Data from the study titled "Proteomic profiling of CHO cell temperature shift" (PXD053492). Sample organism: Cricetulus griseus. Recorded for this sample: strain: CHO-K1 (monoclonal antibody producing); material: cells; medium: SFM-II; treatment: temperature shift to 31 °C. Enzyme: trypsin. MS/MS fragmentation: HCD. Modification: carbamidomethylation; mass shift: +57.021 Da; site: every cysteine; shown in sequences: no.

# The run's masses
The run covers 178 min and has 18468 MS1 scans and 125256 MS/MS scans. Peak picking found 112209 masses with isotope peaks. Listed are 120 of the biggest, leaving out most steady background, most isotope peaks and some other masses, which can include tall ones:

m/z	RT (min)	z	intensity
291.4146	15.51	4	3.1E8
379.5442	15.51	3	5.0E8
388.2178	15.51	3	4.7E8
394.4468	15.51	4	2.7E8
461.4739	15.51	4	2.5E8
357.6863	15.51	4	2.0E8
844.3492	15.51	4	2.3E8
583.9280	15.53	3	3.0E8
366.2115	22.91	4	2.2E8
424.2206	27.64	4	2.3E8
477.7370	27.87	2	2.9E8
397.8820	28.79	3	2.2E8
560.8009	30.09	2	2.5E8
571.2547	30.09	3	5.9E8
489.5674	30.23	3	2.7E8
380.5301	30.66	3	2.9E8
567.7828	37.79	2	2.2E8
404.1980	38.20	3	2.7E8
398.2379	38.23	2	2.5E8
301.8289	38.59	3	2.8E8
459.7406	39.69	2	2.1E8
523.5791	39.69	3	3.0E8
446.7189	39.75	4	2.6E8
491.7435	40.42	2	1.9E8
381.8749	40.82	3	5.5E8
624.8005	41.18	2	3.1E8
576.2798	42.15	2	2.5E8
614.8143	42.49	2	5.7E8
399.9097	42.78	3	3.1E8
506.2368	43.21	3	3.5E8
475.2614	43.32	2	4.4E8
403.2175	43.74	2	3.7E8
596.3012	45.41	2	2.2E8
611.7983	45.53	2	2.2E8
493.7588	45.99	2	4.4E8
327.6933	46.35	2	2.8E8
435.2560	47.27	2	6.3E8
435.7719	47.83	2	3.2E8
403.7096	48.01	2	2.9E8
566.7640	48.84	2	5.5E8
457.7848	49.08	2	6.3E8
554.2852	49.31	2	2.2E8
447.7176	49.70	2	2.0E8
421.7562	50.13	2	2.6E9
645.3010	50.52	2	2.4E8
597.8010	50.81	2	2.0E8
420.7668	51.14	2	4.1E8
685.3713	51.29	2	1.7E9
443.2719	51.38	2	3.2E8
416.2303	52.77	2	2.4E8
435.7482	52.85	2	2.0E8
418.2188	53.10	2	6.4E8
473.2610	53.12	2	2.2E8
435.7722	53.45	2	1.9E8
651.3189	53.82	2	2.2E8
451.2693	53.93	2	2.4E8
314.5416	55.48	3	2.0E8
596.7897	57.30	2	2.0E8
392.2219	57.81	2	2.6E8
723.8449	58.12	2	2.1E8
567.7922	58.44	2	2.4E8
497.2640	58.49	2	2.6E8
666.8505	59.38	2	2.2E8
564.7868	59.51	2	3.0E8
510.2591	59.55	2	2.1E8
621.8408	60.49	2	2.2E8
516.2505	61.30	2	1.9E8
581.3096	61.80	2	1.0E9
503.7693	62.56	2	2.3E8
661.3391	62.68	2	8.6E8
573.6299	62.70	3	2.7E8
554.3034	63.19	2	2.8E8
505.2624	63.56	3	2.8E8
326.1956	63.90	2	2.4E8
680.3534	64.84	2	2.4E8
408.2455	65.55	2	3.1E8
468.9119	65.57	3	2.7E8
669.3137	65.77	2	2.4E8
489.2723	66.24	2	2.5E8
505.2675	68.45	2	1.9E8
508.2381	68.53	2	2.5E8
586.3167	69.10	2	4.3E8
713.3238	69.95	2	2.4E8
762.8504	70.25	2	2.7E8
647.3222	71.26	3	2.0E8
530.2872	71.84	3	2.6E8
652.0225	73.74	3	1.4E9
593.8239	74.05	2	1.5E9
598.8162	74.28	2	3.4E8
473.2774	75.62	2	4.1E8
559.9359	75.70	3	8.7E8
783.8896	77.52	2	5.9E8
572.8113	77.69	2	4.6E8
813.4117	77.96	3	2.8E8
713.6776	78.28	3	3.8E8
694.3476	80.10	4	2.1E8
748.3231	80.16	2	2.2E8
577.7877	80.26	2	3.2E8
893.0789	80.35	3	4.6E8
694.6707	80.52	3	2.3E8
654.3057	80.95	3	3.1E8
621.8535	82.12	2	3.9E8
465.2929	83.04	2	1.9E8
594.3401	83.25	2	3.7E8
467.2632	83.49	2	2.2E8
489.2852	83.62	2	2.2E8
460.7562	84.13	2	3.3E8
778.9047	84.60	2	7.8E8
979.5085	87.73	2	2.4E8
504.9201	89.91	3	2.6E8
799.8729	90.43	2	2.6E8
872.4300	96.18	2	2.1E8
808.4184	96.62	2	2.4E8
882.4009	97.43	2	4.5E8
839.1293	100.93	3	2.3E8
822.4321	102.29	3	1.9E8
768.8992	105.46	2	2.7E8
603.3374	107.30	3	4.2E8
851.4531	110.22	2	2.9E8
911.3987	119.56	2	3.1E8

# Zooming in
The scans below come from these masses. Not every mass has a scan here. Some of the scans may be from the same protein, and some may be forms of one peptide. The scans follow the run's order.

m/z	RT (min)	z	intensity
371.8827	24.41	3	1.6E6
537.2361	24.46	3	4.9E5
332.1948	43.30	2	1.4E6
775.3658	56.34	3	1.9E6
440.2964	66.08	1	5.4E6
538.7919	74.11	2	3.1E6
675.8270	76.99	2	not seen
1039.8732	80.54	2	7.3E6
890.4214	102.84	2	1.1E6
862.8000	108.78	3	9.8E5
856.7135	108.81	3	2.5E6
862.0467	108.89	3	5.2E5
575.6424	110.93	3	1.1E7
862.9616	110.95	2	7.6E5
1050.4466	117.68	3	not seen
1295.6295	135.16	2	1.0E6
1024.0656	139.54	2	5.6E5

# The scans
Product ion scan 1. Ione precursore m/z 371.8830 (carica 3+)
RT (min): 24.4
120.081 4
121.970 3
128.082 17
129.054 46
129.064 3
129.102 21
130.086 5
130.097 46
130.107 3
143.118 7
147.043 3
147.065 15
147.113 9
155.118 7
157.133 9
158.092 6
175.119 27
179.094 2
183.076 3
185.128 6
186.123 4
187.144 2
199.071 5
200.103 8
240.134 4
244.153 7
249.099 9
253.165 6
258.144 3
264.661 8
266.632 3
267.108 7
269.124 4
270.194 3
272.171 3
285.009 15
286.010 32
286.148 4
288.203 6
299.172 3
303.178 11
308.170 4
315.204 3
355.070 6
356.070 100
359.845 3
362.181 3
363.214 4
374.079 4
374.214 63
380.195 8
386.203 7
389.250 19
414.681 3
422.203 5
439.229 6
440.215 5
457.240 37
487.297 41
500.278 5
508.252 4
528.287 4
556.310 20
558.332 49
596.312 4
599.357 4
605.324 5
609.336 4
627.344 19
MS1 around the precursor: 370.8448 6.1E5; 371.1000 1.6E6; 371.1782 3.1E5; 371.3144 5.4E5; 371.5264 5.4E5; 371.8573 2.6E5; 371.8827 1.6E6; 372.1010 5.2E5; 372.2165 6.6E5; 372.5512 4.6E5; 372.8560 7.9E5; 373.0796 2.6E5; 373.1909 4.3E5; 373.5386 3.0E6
Candidate: KEQAVALAQR
Chance of being right: 99%
Source protein: Succinate--CoA ligase [ADP-forming] subunit beta, mitochondrial (Sucla2, A0A3L7GQL3)
Labelled peaks: 175.119 -> y1 | 303.178 -> y2 | 374.214 -> y3 | 487.297 -> y4 | 244.153 -> y4++ | 558.332 -> y5 | 258.144 -> b2 | 386.203 -> b3 | 457.240 -> b4 | 556.310 -> b5 | 627.344 -> b6 | 158.092 -> y1-NH3 | 286.148 -> y2-NH3 | 240.134 -> b2-H2O | 439.229 -> b4-H2O | 440.215 -> b4-NH3 | 609.336 -> b6-H2O | 299.172 -> int(QAV)

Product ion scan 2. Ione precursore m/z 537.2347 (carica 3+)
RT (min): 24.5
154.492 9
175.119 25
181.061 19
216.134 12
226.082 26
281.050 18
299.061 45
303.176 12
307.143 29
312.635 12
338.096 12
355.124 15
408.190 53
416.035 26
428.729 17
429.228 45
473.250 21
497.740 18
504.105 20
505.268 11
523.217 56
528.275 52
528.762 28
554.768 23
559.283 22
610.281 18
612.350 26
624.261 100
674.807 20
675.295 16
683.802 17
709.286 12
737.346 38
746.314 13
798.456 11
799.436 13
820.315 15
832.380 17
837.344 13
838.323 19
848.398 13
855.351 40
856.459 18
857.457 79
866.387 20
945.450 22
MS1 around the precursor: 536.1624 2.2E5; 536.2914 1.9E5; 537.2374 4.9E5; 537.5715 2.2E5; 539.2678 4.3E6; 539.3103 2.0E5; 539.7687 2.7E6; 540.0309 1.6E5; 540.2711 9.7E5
Candidate: ENEENKELTDTCK
Chance of being right: 99%
Source protein: SWI/SNF complex subunit SMARCC1 isoform X2 (Smarcc1, A0A8C2LFA2)
Labelled peaks: 307.143 -> y2 | 408.190 -> y3 | 523.217 -> y4 | 624.261 -> y5 | 312.635 -> y5++ | 737.346 -> y6 | 866.387 -> y7 | 497.740 -> y8++ | 554.768 -> y9++ | 683.802 -> y11++ | 610.281 -> y10-H2O++ | 674.807 -> y11-H2O++ | 675.295 -> y11-NH3++ | 226.082 -> b2-H2O | 355.124 -> b3-H2O | 855.351 -> b7-H2O

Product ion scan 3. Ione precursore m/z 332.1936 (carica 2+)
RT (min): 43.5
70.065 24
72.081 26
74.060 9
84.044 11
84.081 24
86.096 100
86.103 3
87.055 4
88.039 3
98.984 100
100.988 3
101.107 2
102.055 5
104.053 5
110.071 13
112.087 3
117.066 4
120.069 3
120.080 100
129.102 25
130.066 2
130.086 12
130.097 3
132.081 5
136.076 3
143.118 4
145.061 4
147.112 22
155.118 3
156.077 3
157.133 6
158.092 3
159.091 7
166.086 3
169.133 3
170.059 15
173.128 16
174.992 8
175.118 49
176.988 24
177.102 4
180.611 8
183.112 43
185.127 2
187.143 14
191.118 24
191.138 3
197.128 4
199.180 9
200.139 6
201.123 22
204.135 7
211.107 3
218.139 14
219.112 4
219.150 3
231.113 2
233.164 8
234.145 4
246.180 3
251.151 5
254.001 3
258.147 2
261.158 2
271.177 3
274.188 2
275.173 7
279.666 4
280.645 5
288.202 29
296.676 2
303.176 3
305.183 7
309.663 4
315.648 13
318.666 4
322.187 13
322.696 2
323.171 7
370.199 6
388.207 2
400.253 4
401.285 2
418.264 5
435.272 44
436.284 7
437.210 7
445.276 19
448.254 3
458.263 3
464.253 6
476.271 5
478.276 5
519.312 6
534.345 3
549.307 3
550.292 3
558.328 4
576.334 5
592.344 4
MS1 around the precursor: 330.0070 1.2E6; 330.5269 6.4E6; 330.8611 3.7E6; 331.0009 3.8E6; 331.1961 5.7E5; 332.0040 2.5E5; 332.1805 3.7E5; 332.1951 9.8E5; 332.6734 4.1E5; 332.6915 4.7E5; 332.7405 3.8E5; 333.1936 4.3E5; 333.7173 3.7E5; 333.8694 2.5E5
Candidate: AFGLAGK
Chance of being right: 95%
Source protein: Sodium-coupled neutral amino acid symporter 2 (Slc38a2, G3I5M1)
Labelled peaks: 147.112 -> y1 | 204.135 -> y2 | 275.173 -> y3 | 445.276 -> y5 | 592.344 -> y6 | 296.676 -> y6++ | 219.112 -> b2 | 129.102 -> y1-H2O | 130.086 -> y1-NH3 | 258.147 -> y3-NH3 | 191.118 -> a2 | 84.081 -> immonium K-NH3 | 86.096 -> immonium L/I | 101.107 -> immonium K | 120.080 -> immonium F

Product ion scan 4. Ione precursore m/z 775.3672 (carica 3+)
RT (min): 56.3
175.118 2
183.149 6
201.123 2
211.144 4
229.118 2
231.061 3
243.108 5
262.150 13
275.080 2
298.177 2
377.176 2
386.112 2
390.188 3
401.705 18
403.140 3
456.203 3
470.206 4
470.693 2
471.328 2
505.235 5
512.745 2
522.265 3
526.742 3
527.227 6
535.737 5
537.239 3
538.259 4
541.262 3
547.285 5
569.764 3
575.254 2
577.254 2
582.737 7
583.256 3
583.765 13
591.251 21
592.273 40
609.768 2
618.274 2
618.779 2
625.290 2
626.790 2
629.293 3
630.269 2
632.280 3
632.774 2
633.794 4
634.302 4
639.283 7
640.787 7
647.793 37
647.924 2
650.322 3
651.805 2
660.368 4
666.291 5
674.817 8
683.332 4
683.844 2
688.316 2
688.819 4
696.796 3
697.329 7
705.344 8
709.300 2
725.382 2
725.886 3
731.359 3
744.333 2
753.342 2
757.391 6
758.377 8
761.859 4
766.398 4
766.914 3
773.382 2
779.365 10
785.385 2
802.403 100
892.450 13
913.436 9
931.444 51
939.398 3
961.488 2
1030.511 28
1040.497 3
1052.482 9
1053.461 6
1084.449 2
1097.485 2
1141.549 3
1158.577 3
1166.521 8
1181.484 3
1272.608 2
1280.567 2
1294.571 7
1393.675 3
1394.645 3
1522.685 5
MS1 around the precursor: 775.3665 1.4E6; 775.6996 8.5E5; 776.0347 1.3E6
Candidate: IPSSHQELCNQVEPLSQDSR
Chance of being right: 99%
Source protein: MLV-related proviral Env polyprotein-like (LOC113834402, A0A9J7FFQ6)
Labelled peaks: 175.118 -> y1 | 262.150 -> y2 | 377.176 -> y3 | 505.235 -> y4 | 592.273 -> y5 | 705.344 -> y6 | 802.403 -> y7 | 401.705 -> y7++ | 931.444 -> y8 | 1030.511 -> y9 | 1158.577 -> y10 | 1272.608 -> y11 | 211.144 -> b2 | 298.177 -> b3 | 522.265 -> b5 | 650.322 -> b6 | 779.365 -> b7 | 390.188 -> b7++ | 892.450 -> b8 | 1052.482 -> b9 | 526.742 -> b9++ | 1166.521 -> b10 | 583.765 -> b10++ | 1294.571 -> b11 | 647.793 -> b11++ | 697.329 -> b12++ | 1522.685 -> b13 | 761.859 -> b13++ | 688.316 -> y6-NH3 | 785.385 -> y7-NH3 | 913.436 -> y8-H2O | 1141.549 -> y10-NH3 | 1097.485 -> y19-NH3++ | 575.254 -> b10-NH3++ | 639.283 -> b11-NH3++ | 688.819 -> b12-NH3++ | 753.342 -> b13-NH3++ | 183.149 -> a2 | 201.123 -> int(LS) | 229.118 -> int(VE) | 243.108 -> int(NQ) | 275.080 -> int(CN) | 403.140 -> int(CNQ) | 537.239 -> int(PSSHQ) | 541.262 -> int(PLSQD)

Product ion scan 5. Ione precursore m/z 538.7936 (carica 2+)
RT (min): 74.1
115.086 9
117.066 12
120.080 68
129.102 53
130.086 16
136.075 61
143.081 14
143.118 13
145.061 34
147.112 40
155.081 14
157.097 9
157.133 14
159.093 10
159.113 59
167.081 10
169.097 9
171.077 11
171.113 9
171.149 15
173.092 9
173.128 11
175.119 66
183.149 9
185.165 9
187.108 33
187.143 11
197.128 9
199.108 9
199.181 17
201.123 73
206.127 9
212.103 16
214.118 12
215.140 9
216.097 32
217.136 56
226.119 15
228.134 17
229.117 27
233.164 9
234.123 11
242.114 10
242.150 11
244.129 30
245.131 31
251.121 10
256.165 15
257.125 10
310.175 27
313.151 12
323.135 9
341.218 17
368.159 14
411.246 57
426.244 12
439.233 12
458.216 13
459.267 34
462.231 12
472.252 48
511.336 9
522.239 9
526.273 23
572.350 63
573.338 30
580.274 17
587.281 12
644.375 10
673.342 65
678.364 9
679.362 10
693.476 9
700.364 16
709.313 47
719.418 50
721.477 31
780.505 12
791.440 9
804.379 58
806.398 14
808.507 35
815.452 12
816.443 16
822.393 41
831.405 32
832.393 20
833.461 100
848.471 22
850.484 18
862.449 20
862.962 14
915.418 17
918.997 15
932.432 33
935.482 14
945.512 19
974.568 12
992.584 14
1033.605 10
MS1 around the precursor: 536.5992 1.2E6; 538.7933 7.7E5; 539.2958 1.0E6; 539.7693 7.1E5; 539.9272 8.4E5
Candidate: SGVNFLNVAR
Chance of being right: 99%
Source protein: Calcium-binding and coiled-coil domain-containing protein 1 (LOC100768405, A0A3L7IDI9)
Labelled peaks: 175.119 -> y1 | 459.267 -> y4 | 572.350 -> y5 | 719.418 -> y6 | 833.461 -> y7 | 145.061 -> b2 | 244.129 -> b3 | 816.443 -> y7-NH3 | 226.119 -> b3-H2O | 117.066 -> a2 | 120.080 -> immonium F
Probable co-eluting peptide: VSGALIRPLPSQQMFDHVR/4 at m/z 538.54, with 187.108 -> b2 | 411.246 -> y3 | 526.273 -> y4 | 673.342 -> y5 | 804.379 -> y6

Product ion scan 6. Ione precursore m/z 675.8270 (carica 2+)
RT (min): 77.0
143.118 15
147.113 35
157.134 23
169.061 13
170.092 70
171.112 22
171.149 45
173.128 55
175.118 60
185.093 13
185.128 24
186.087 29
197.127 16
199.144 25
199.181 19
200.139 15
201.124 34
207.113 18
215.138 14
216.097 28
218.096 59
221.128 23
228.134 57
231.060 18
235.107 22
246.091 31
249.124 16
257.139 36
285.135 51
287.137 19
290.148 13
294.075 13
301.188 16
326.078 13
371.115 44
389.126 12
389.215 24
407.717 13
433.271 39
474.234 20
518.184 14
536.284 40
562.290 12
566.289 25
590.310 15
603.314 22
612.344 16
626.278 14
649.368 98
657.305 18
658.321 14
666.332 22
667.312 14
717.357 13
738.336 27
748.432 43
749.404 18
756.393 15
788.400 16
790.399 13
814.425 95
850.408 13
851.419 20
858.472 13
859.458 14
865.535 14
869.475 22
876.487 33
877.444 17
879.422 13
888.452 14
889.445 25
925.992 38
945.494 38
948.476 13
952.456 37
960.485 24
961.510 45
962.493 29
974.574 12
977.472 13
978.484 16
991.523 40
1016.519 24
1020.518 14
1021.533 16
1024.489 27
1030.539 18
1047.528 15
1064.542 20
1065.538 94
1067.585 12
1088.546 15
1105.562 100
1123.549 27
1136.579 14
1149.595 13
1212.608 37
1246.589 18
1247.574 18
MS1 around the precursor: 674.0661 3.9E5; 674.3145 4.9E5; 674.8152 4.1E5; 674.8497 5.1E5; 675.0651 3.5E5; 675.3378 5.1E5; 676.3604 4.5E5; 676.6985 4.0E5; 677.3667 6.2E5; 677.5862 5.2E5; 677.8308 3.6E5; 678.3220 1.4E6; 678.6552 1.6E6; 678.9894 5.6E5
Candidate: NMNDQVLFVDR
Chance of being right: 99%
Source protein: Interleukin-18 (Il18, G3H2H9)
Labelled peaks: 175.118 -> y1 | 290.148 -> y2 | 389.215 -> y3 | 536.284 -> y4 | 649.368 -> y5 | 748.432 -> y6 | 876.487 -> y7 | 991.523 -> y8 | 1105.562 -> y9 | 246.091 -> b2 | 858.472 -> y7-H2O | 859.458 -> y7-NH3 | 1088.546 -> y9-NH3 | 218.096 -> a2 | 667.312 -> parent-NH3++

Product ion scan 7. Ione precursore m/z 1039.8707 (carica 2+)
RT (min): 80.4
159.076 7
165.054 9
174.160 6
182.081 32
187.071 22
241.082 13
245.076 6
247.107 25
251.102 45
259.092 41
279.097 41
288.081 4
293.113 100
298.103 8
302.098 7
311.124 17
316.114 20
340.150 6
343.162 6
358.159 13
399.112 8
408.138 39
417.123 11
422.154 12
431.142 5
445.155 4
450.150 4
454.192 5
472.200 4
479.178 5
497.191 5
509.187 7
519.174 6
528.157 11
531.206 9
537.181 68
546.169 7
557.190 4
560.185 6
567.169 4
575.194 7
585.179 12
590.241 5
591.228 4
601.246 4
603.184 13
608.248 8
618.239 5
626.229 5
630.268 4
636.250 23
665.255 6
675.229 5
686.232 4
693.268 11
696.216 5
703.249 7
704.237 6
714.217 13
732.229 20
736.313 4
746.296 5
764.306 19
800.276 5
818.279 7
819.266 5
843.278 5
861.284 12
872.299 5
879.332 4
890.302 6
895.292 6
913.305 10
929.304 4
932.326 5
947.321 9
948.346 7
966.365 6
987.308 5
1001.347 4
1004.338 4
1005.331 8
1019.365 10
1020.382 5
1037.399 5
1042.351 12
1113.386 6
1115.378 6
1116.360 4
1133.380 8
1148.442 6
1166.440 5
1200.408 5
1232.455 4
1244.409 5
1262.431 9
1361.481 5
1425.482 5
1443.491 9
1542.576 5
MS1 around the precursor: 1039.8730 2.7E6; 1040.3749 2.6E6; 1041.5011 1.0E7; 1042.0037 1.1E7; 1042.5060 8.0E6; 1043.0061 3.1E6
Candidate: DYEEVGADSAEGDDEGEEY
Chance of being right: 99%
Source protein: Tubulin alpha-1C chain (TUBA1C, P68365)
Labelled peaks: 182.081 -> y1 | 311.124 -> y2 | 497.191 -> y4 | 626.229 -> y5 | 913.305 -> y8 | 1042.351 -> y9 | 1113.386 -> y10 | 1200.408 -> y11 | 1443.491 -> y14 | 1542.576 -> y15 | 279.097 -> b2 | 408.138 -> b3 | 537.181 -> b4 | 636.250 -> b5 | 693.268 -> b6 | 764.306 -> b7 | 879.332 -> b8 | 966.365 -> b9 | 1037.399 -> b10 | 1166.440 -> b11 | 293.113 -> y2-H2O | 422.154 -> y3-H2O | 479.178 -> y4-H2O | 895.292 -> y8-H2O | 1425.482 -> y14-H2O | 519.174 -> b4-H2O | 618.239 -> b5-H2O | 746.296 -> b7-H2O | 948.346 -> b9-H2O | 1148.442 -> b11-H2O | 251.102 -> a2 | 509.187 -> a4 | 736.313 -> a7 | 159.076 -> int(SA) | 187.071 -> int(AD) | 241.082 -> int(EE-H2O) | 245.076 -> int(DE) | 259.092 -> int(EE) | 288.081 -> int(GDD) | 298.103 -> int(EGE-H2O) | 302.098 -> int(EGD) | 316.114 -> int(EGE) | 340.150 -> int(EEV-H2O) | 343.162 -> int(VGAD) | 358.159 -> int(EEV) | 417.123 -> int(EGDD) | 431.142 -> int(DEGE) | 445.155 -> int(EGEE)

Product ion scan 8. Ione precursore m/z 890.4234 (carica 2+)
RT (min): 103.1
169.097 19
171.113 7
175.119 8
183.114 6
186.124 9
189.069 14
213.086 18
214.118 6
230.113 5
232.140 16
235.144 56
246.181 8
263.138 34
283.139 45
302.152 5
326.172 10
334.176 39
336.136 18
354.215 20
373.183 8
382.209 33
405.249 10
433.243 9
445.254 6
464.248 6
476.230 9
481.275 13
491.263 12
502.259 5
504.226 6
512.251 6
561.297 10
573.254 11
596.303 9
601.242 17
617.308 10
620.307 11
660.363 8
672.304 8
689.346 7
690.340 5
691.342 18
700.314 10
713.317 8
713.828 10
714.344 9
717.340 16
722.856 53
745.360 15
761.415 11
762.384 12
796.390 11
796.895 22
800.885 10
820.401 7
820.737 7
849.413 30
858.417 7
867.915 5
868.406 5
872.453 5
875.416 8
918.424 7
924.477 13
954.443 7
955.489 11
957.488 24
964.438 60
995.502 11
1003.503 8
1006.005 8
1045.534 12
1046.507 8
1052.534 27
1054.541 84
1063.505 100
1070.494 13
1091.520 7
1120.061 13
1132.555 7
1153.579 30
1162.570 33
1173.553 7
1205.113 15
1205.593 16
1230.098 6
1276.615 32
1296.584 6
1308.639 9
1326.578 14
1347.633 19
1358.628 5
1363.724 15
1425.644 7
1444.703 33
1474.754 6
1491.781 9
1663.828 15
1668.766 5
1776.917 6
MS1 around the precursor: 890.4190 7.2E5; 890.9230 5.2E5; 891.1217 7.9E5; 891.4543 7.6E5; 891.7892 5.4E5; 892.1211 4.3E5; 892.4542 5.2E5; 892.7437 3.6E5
Candidate: MGFPANVVDSAAENMVK
Chance of being right: 99%
Source protein: Succinate--CoA ligase [ADP-forming] subunit beta, mitochondrial (Sucla2, A0A3L7GQL3)
Labelled peaks: 246.181 -> y2 | 491.263 -> y4 | 620.307 -> y5 | 691.342 -> y6 | 762.384 -> y7 | 849.413 -> y8 | 964.438 -> y9 | 1063.505 -> y10 | 1162.570 -> y11 | 1276.615 -> y12 | 1444.703 -> y14 | 722.856 -> y14++ | 796.390 -> y15++ | 189.069 -> b2 | 336.136 -> b3 | 504.226 -> b5 | 717.340 -> b7 | 745.360 -> y7-NH3 | 714.344 -> y14-NH3++ | 601.242 -> b6-NH3 | 700.314 -> b7-NH3 | 476.230 -> a5 | 689.346 -> a7 | 230.113 -> int(SAA) | 283.139 -> int(PAN) | 302.152 -> int(GFP) | 373.183 -> int(GFPA) | 382.209 -> int(PANV) | 481.275 -> int(PANVV) | 596.303 -> int(PANVVD)
Probable co-eluting peptide: YVAVMPPHIGDQPLTGAYTVTLDGR/3 at m/z 891.12, with 175.119 -> y1 | 232.140 -> y2 | 263.138 -> b2 | 334.176 -> b3 | 433.243 -> b4 | 561.297 -> y5 | 660.363 -> y6 | 761.415 -> y7 | 924.477 -> y8 | 1052.534 -> y10 | 1153.579 -> y11 | 1308.639 -> b12 | 1363.724 -> y13 | 1491.781 -> y14 | 1663.828 -> y16 | 1776.917 -> y17

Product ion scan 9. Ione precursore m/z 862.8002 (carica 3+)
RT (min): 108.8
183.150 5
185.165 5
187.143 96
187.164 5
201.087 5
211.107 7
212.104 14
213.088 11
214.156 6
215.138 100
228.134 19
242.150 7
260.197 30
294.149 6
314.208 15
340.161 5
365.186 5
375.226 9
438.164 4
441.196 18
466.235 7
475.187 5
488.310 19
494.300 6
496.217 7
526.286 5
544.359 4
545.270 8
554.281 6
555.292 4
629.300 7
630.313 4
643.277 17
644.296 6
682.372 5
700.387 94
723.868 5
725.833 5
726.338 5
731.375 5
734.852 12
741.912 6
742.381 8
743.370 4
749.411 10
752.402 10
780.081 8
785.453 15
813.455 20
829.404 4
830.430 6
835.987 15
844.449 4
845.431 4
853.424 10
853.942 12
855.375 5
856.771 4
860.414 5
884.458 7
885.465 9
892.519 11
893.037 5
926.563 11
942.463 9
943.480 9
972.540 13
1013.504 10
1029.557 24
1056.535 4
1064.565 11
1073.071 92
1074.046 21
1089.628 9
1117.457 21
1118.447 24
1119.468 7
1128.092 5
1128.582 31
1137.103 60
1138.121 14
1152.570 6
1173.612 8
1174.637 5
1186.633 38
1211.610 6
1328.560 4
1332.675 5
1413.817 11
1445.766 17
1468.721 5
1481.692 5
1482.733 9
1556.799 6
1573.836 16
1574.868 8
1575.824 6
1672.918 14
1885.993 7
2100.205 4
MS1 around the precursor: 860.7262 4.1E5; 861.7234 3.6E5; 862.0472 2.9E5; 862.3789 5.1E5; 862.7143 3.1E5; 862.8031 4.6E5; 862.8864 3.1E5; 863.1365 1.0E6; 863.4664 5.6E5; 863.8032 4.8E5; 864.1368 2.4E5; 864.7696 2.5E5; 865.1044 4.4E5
Candidate: TLVQSNCLTRPNIYLIPDIDLK
Chance of being right: 99%
Source protein: SWI/SNF complex subunit SMARCC1 isoform X2 (Smarcc1, A0A8C2LFA2)
Labelled peaks: 260.197 -> y2 | 375.226 -> y3 | 488.310 -> y4 | 700.387 -> y6 | 926.563 -> y8 | 1089.628 -> y9 | 1413.817 -> y12 | 785.453 -> y13++ | 835.987 -> y14++ | 892.519 -> y15++ | 972.540 -> y16++ | 1029.557 -> y17++ | 1073.071 -> y18++ | 1137.103 -> y19++ | 1186.633 -> y20++ | 215.138 -> b2 | 314.208 -> b3 | 1173.612 -> b10 | 682.372 -> y6-H2O | 1064.565 -> y18-NH3++ | 1128.092 -> y19-H2O++ | 1128.582 -> y19-NH3++ | 187.143 -> a2 | 212.104 -> int(PN) | 213.088 -> int(PD) | 228.134 -> int(VQ) | 441.196 -> int(PDID) | 554.281 -> int(PDIDL)
Probable co-eluting peptide: GSVHDFPDFDPNQDAEALYTAM[+15.9949]K/3 at m/z 862.05, with 294.149 -> y2 | 365.186 -> y3 | 466.235 -> y4 | 496.217 -> b5 | 629.300 -> y5 | 742.381 -> y6 | 942.463 -> y8 | 1013.504 -> y9 | 1117.457 -> b10 | 1328.560 -> b12

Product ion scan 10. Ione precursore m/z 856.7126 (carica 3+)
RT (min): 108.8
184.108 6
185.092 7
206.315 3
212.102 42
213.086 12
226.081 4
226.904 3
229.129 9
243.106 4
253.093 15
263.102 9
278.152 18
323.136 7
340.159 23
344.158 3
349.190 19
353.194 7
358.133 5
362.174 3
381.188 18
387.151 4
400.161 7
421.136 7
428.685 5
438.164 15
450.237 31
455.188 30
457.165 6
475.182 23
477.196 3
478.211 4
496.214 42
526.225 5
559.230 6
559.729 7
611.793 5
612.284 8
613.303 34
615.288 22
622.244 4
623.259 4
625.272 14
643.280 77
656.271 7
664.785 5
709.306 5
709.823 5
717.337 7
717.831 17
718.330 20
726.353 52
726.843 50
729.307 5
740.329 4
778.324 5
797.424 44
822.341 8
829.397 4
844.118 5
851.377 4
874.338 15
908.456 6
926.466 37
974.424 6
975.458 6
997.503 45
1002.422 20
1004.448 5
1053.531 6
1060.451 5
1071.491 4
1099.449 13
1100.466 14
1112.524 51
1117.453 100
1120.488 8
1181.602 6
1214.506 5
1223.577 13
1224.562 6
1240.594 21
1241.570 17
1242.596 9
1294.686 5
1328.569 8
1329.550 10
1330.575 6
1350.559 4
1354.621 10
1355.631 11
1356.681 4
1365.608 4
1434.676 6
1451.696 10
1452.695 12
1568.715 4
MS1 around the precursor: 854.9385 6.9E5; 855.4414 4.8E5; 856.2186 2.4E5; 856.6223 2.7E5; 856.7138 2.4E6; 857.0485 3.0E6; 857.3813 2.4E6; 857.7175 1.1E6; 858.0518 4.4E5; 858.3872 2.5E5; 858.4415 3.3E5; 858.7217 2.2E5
Candidate: GSVHDFPDFDPNQDAEALYTAMK
Chance of being right: 99%
Source protein: Annexin (Anxa6, A0A8C2LS71)
Labelled peaks: 278.152 -> y2 | 349.190 -> y3 | 450.237 -> y4 | 613.303 -> y5 | 797.424 -> y7 | 926.466 -> y8 | 997.503 -> y9 | 1112.524 -> y10 | 1240.594 -> y11 | 1354.621 -> y12 | 1451.696 -> y13 | 726.353 -> y13++ | 381.188 -> b4 | 496.214 -> b5 | 643.280 -> b6 | 740.329 -> b7 | 1002.422 -> b9 | 1117.453 -> b10 | 559.230 -> b10++ | 1214.506 -> b11 | 1328.569 -> b12 | 664.785 -> b12++ | 908.456 -> y8-H2O | 1223.577 -> y11-NH3 | 611.793 -> y11-H2O++ | 612.284 -> y11-NH3++ | 1434.676 -> y13-NH3 | 717.337 -> y13-H2O++ | 717.831 -> y13-NH3++ | 478.211 -> b5-H2O | 625.272 -> b6-H2O | 1099.449 -> b10-H2O | 656.271 -> b12-NH3++ | 353.194 -> a4 | 615.288 -> a6 | 184.108 -> int(PN-CO) | 185.092 -> int(PD-CO) | 212.102 -> int(PN) | 213.086 -> int(PD) | 243.106 -> int(NQ) | 253.093 -> int(HD) | 263.102 -> int(DF) | 340.159 -> int(PNQ) | 358.133 -> int(NQD) | 387.151 -> int(DAEA) | 400.161 -> int(HDF) | 455.188 -> int(DPNQ) | 475.182 -> int(DFPD) | 526.225 -> int(PNQDA) | 559.729 -> b10++ isotope | 718.330 -> y13-NH3++ isotope | 1355.631 -> y12 isotope | 1452.695 -> y13 isotope

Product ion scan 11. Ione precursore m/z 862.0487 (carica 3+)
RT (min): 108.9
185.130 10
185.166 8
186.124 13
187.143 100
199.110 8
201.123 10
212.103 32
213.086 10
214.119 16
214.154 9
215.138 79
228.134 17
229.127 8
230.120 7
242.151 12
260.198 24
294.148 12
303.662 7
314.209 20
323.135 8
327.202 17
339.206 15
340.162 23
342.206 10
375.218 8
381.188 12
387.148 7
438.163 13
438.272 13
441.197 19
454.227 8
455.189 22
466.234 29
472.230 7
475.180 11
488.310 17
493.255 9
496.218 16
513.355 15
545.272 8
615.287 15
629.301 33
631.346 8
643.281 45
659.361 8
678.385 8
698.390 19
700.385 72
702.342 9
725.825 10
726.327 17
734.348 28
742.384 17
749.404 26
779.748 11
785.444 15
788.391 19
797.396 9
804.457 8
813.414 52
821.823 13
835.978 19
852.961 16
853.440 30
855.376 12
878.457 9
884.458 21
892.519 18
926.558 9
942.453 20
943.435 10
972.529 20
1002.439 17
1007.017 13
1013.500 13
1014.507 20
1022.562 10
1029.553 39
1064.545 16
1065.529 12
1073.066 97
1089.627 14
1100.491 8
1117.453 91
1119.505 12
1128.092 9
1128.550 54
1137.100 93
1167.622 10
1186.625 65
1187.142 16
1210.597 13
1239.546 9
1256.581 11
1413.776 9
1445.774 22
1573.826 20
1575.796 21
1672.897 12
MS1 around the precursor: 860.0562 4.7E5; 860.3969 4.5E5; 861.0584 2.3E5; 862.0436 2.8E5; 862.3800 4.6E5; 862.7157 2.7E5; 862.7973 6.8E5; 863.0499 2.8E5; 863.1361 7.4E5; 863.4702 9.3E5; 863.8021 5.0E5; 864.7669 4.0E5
Relative to scan 10, this peptide measures about 16.01 Da heavier. The peaks in common include that scan's b4, b5, b6, b9 and b10. Moved by the same mass: scan 10's y4 to 466.234, y5 to 629.301, y7 to 813.414, y8 to 942.453, y9 to 1013.500.
Candidate: GSVHDFPDFDPNQDAEALYTAM[+15.9949]K
Chance of being right: 99%
Source protein: Annexin (Anxa6, A0A8C2LS71)
Labelled peaks: 294.148 -> y2 | 466.234 -> y4 | 629.301 -> y5 | 742.384 -> y6 | 813.414 -> y7 | 942.453 -> y8 | 1013.500 -> y9 | 1256.581 -> y11 | 734.348 -> y13++ | 381.188 -> b4 | 496.218 -> b5 | 643.281 -> b6 | 855.376 -> b8 | 1002.439 -> b9 | 1117.453 -> b10 | 678.385 -> y6-CH4SO | 1239.546 -> y11-NH3 | 702.342 -> y13-CH4SO++ | 725.825 -> y13-NH3++ | 615.287 -> a6 | 340.162 -> int(PNQ) | 455.189 -> int(DPNQ) | 475.180 -> int(DFPD)
Probable co-eluting peptide: TLVQSNCLTRPNIYLIPDIDLK/3 at m/z 862.80, with 215.138 -> b2 | 260.198 -> y2 | 314.209 -> b3 | 488.310 -> y4 | 700.385 -> y6 | 926.558 -> y8 | 1089.627 -> y9

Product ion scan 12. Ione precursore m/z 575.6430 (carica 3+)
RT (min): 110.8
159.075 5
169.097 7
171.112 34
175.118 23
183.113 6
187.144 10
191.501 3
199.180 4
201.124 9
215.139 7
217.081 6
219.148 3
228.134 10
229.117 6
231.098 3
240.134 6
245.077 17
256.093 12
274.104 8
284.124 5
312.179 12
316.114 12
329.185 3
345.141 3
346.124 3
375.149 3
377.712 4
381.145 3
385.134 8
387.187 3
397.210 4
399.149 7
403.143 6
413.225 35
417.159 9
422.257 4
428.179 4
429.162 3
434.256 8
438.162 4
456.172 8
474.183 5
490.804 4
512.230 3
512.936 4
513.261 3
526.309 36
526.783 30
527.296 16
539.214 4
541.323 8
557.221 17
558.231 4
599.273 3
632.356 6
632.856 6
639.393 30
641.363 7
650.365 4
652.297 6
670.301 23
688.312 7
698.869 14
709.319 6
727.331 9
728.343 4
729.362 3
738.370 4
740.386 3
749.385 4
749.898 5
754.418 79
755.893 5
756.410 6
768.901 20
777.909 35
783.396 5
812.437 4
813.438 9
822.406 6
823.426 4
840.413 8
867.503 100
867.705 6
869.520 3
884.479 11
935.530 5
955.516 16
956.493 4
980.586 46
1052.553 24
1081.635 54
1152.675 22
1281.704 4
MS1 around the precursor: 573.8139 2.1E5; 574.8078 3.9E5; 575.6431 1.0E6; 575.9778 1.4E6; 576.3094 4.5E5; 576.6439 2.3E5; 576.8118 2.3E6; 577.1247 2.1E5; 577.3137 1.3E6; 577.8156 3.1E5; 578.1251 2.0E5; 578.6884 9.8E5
Candidate: GIGTDEATIIDIITHR
Chance of being right: 99%
Source protein: Annexin (Anxa6, A0A8C2LS71)
Labelled peaks: 175.118 -> y1 | 312.179 -> y2 | 413.225 -> y3 | 526.309 -> y4 | 639.393 -> y5 | 754.418 -> y6 | 377.712 -> y6++ | 867.503 -> y7 | 434.256 -> y7++ | 980.586 -> y8 | 490.804 -> y8++ | 1081.635 -> y9 | 541.323 -> y9++ | 1152.675 -> y10 | 1281.704 -> y11 | 641.363 -> y11++ | 698.869 -> y12++ | 777.909 -> y14++ | 171.112 -> b2 | 228.134 -> b3 | 329.185 -> b4 | 632.356 -> y11-H2O++ | 632.856 -> y11-NH3++ | 740.386 -> y13-H2O++ | 768.901 -> y14-H2O++ | 727.331 -> b8-H2O | 840.413 -> b9-H2O | 159.075 -> int(GT) | 187.144 -> int(TI-CO) | 201.124 -> int(ID-CO) | 215.139 -> int(TI) | 217.081 -> int(TD) | 229.117 -> int(ID) | 245.077 -> int(DE) | 256.093 -> int(GTD-H2O) | 274.104 -> int(GTD) | 316.114 -> int(DEA) | 346.124 -> int(TDE) | 387.187 -> int(IGTD) | 403.143 -> int(GTDE) | 417.159 -> int(TDEA)

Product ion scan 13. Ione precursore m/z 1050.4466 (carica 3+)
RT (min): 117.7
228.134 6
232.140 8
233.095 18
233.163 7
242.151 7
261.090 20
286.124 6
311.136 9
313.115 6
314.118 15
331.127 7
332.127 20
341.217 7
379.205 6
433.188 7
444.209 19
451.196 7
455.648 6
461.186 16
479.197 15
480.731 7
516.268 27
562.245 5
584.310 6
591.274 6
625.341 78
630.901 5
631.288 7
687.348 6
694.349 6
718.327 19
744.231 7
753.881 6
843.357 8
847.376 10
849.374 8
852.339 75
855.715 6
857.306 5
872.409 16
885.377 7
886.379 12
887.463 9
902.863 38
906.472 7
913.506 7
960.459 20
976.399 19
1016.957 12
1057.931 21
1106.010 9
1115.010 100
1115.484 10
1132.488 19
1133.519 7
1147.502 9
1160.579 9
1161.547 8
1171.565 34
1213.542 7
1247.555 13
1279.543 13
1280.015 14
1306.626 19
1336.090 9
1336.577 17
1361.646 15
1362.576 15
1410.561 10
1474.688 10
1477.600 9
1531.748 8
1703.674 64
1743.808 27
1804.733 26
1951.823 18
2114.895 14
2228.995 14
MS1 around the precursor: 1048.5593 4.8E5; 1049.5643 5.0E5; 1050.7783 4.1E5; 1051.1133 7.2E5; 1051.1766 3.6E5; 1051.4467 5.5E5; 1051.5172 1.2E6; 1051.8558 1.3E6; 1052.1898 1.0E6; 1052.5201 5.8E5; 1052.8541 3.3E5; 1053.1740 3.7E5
Candidate: EMAFIDNTLYFTPEDDDGDLESDHFGR
Chance of being right: 99%
Source protein: Interleukin-18 (Il18, G3H2H9)
Labelled peaks: 232.140 -> y2 | 379.205 -> y3 | 516.268 -> y4 | 631.288 -> y5 | 718.327 -> y6 | 847.376 -> y7 | 960.459 -> y8 | 480.731 -> y8++ | 1132.488 -> y10 | 1362.576 -> y12 | 1477.600 -> y13 | 1703.674 -> y15 | 852.339 -> y15++ | 1804.733 -> y16 | 902.863 -> y16++ | 1951.823 -> y17 | 976.399 -> y17++ | 2114.895 -> y18 | 1057.931 -> y18++ | 1279.543 -> y22++ | 1336.090 -> y23++ | 261.090 -> b2 | 332.127 -> b3 | 479.197 -> b4 | 1115.484 -> y10-NH3 | 314.118 -> b3-H2O | 461.186 -> b4-H2O | 233.095 -> a2 | 313.115 -> int(DNT-H2O) | 331.127 -> int(DNT) | 444.209 -> int(IDNT)

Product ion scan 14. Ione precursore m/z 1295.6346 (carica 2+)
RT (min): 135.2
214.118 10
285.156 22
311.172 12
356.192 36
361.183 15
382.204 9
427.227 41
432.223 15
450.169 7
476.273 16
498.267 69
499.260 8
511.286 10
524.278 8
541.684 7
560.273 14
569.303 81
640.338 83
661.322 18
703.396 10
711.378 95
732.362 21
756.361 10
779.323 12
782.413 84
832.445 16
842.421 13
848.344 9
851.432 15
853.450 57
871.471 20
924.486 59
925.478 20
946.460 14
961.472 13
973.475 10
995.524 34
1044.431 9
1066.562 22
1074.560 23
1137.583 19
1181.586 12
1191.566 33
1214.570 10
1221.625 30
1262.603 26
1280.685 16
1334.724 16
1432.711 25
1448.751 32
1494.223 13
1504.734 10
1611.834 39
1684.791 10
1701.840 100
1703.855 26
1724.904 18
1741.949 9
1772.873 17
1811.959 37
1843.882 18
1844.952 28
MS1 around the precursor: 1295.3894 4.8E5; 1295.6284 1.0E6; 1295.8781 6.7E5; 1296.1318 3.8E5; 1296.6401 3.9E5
Candidate: SEGYNDLSLYNLFLEENISELK
Chance of being right: 90%
Source protein: Pannexin (Panx1, G3HSP2)
Labelled peaks: 476.273 -> y4 | 703.396 -> y6 | 832.445 -> y7 | 961.472 -> y8 | 1074.560 -> y9 | 1221.625 -> y10 | 1334.724 -> y11 | 1448.751 -> y12 | 1611.834 -> y13 | 1724.904 -> y14 | 1811.959 -> y15 | 779.323 -> b7 | 848.344 -> b8-H2O

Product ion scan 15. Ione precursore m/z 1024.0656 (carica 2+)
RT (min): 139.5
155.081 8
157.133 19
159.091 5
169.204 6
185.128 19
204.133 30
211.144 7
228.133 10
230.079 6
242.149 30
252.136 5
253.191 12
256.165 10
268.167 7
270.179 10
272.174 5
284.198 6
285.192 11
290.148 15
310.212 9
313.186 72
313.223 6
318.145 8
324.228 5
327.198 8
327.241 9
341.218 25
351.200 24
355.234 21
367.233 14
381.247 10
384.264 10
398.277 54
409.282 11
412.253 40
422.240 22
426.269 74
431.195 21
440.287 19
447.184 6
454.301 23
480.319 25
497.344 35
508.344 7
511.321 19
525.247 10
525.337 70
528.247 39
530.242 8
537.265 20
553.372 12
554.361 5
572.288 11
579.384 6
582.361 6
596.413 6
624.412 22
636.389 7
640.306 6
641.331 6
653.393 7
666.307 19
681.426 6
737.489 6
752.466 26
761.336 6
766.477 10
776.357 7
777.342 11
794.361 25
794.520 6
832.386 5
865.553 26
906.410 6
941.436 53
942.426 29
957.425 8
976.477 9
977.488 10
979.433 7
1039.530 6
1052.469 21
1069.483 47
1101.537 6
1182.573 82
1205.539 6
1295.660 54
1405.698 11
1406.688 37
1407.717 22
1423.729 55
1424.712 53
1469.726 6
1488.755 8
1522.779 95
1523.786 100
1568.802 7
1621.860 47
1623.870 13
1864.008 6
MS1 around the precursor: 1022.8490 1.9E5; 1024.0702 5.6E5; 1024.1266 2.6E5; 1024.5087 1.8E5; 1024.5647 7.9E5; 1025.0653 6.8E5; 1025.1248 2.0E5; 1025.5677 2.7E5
Candidate: ALAGLVVQLLQFQEDAFGK
Chance of being right: 99%
Source protein: SWI/SNF complex subunit SMARCC1 isoform X2 (Smarcc1, A0A8C2LFA2)
Labelled peaks: 204.133 -> y2 | 351.200 -> y3 | 422.240 -> y4 | 537.265 -> y5 | 666.307 -> y6 | 794.361 -> y7 | 941.436 -> y8 | 1069.483 -> y9 | 1182.573 -> y10 | 1295.660 -> y11 | 1423.729 -> y12 | 1522.779 -> y13 | 1621.860 -> y14 | 185.128 -> b2 | 256.165 -> b3 | 313.186 -> b4 | 426.269 -> b5 | 525.337 -> b6 | 624.412 -> b7 | 752.466 -> b8 | 865.553 -> b9 | 776.357 -> y7-H2O | 777.342 -> y7-NH3 | 1052.469 -> y9-NH3 | 1405.698 -> y12-H2O | 1406.688 -> y12-NH3 | 157.133 -> a2 | 285.192 -> a4 | 398.277 -> a5 | 497.344 -> a6 | 596.413 -> a7 | 228.133 -> int(VQ) | 242.149 -> int(QL) | 270.179 -> int(GLV) | 341.218 -> int(VQL) | 355.234 -> int(QLL) | 440.287 -> int(LVVQ) | 454.301 -> int(VQLL) | 1523.786 -> y13 isotope

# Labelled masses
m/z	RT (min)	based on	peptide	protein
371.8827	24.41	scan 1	KEQAVALAQR	Sucla2
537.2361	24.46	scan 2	ENEENKELTDTCK	Smarcc1
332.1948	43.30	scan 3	AFGLAGK	Slc38a2
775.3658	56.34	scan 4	IPSSHQELCNQVEPLSQDSR	MLV-related proviral Env polyprotein-like (A0A9J7FFQ6)
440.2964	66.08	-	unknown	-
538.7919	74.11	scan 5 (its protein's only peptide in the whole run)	SGVNFLNVAR	Calcium-binding and coiled-coil domain-containing protein 1 (A0A3L7IDI9) (rests on one peptide)
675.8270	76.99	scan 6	NMNDQVLFVDR	Il18
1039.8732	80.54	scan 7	DYEEVGADSAEGDDEGEEY	TUBA1C
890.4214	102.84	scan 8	MGFPANVVDSAAENMVK	Sucla2
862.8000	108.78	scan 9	TLVQSNCLTRPNIYLIPDIDLK	Smarcc1
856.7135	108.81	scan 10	GSVHDFPDFDPNQDAEALYTAMK	Anxa6
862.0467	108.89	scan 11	GSVHDFPDFDPNQDAEALYTAM[+15.9949]K	Anxa6
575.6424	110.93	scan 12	GIGTDEATIIDIITHR	Anxa6
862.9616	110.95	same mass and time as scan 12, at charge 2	GIGTDEATIIDIITHR	Anxa6
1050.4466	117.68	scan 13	EMAFIDNTLYFTPEDDDGDLESDHFGR	Il18
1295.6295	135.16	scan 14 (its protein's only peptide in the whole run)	SEGYNDLSLYNLFLEENISELK	Panx1 (rests on one peptide)
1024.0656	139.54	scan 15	ALAGLVVQLLQFQEDAFGK	Smarcc1

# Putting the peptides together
- Scans 1 and 8: 2 peptides of Succinate--CoA ligase [ADP-forming] subunit beta, mitochondrial (Sucla2, A0A3L7GQL3). These scans cover residues 216-242 of its 463 residues.
- Scans 2, 9 and 15: 3 peptides of SWI/SNF complex subunit SMARCC1 isoform X2 (Smarcc1, A0A8C2LFA2). These scans cover residues 75-93, 157-178 and 833-845 of its 1109 residues.
- Scans 6 and 13: 2 peptides of Interleukin-18 (Il18, G3H2H9). These scans cover residues 16-42 and 52-62 of its 196 residues.
- Scans 10, 11 and 12: 2 peptides of Annexin (Anxa6, A0A8C2LS71). These scans cover residues 12-34 and 378-393 of its 673 residues.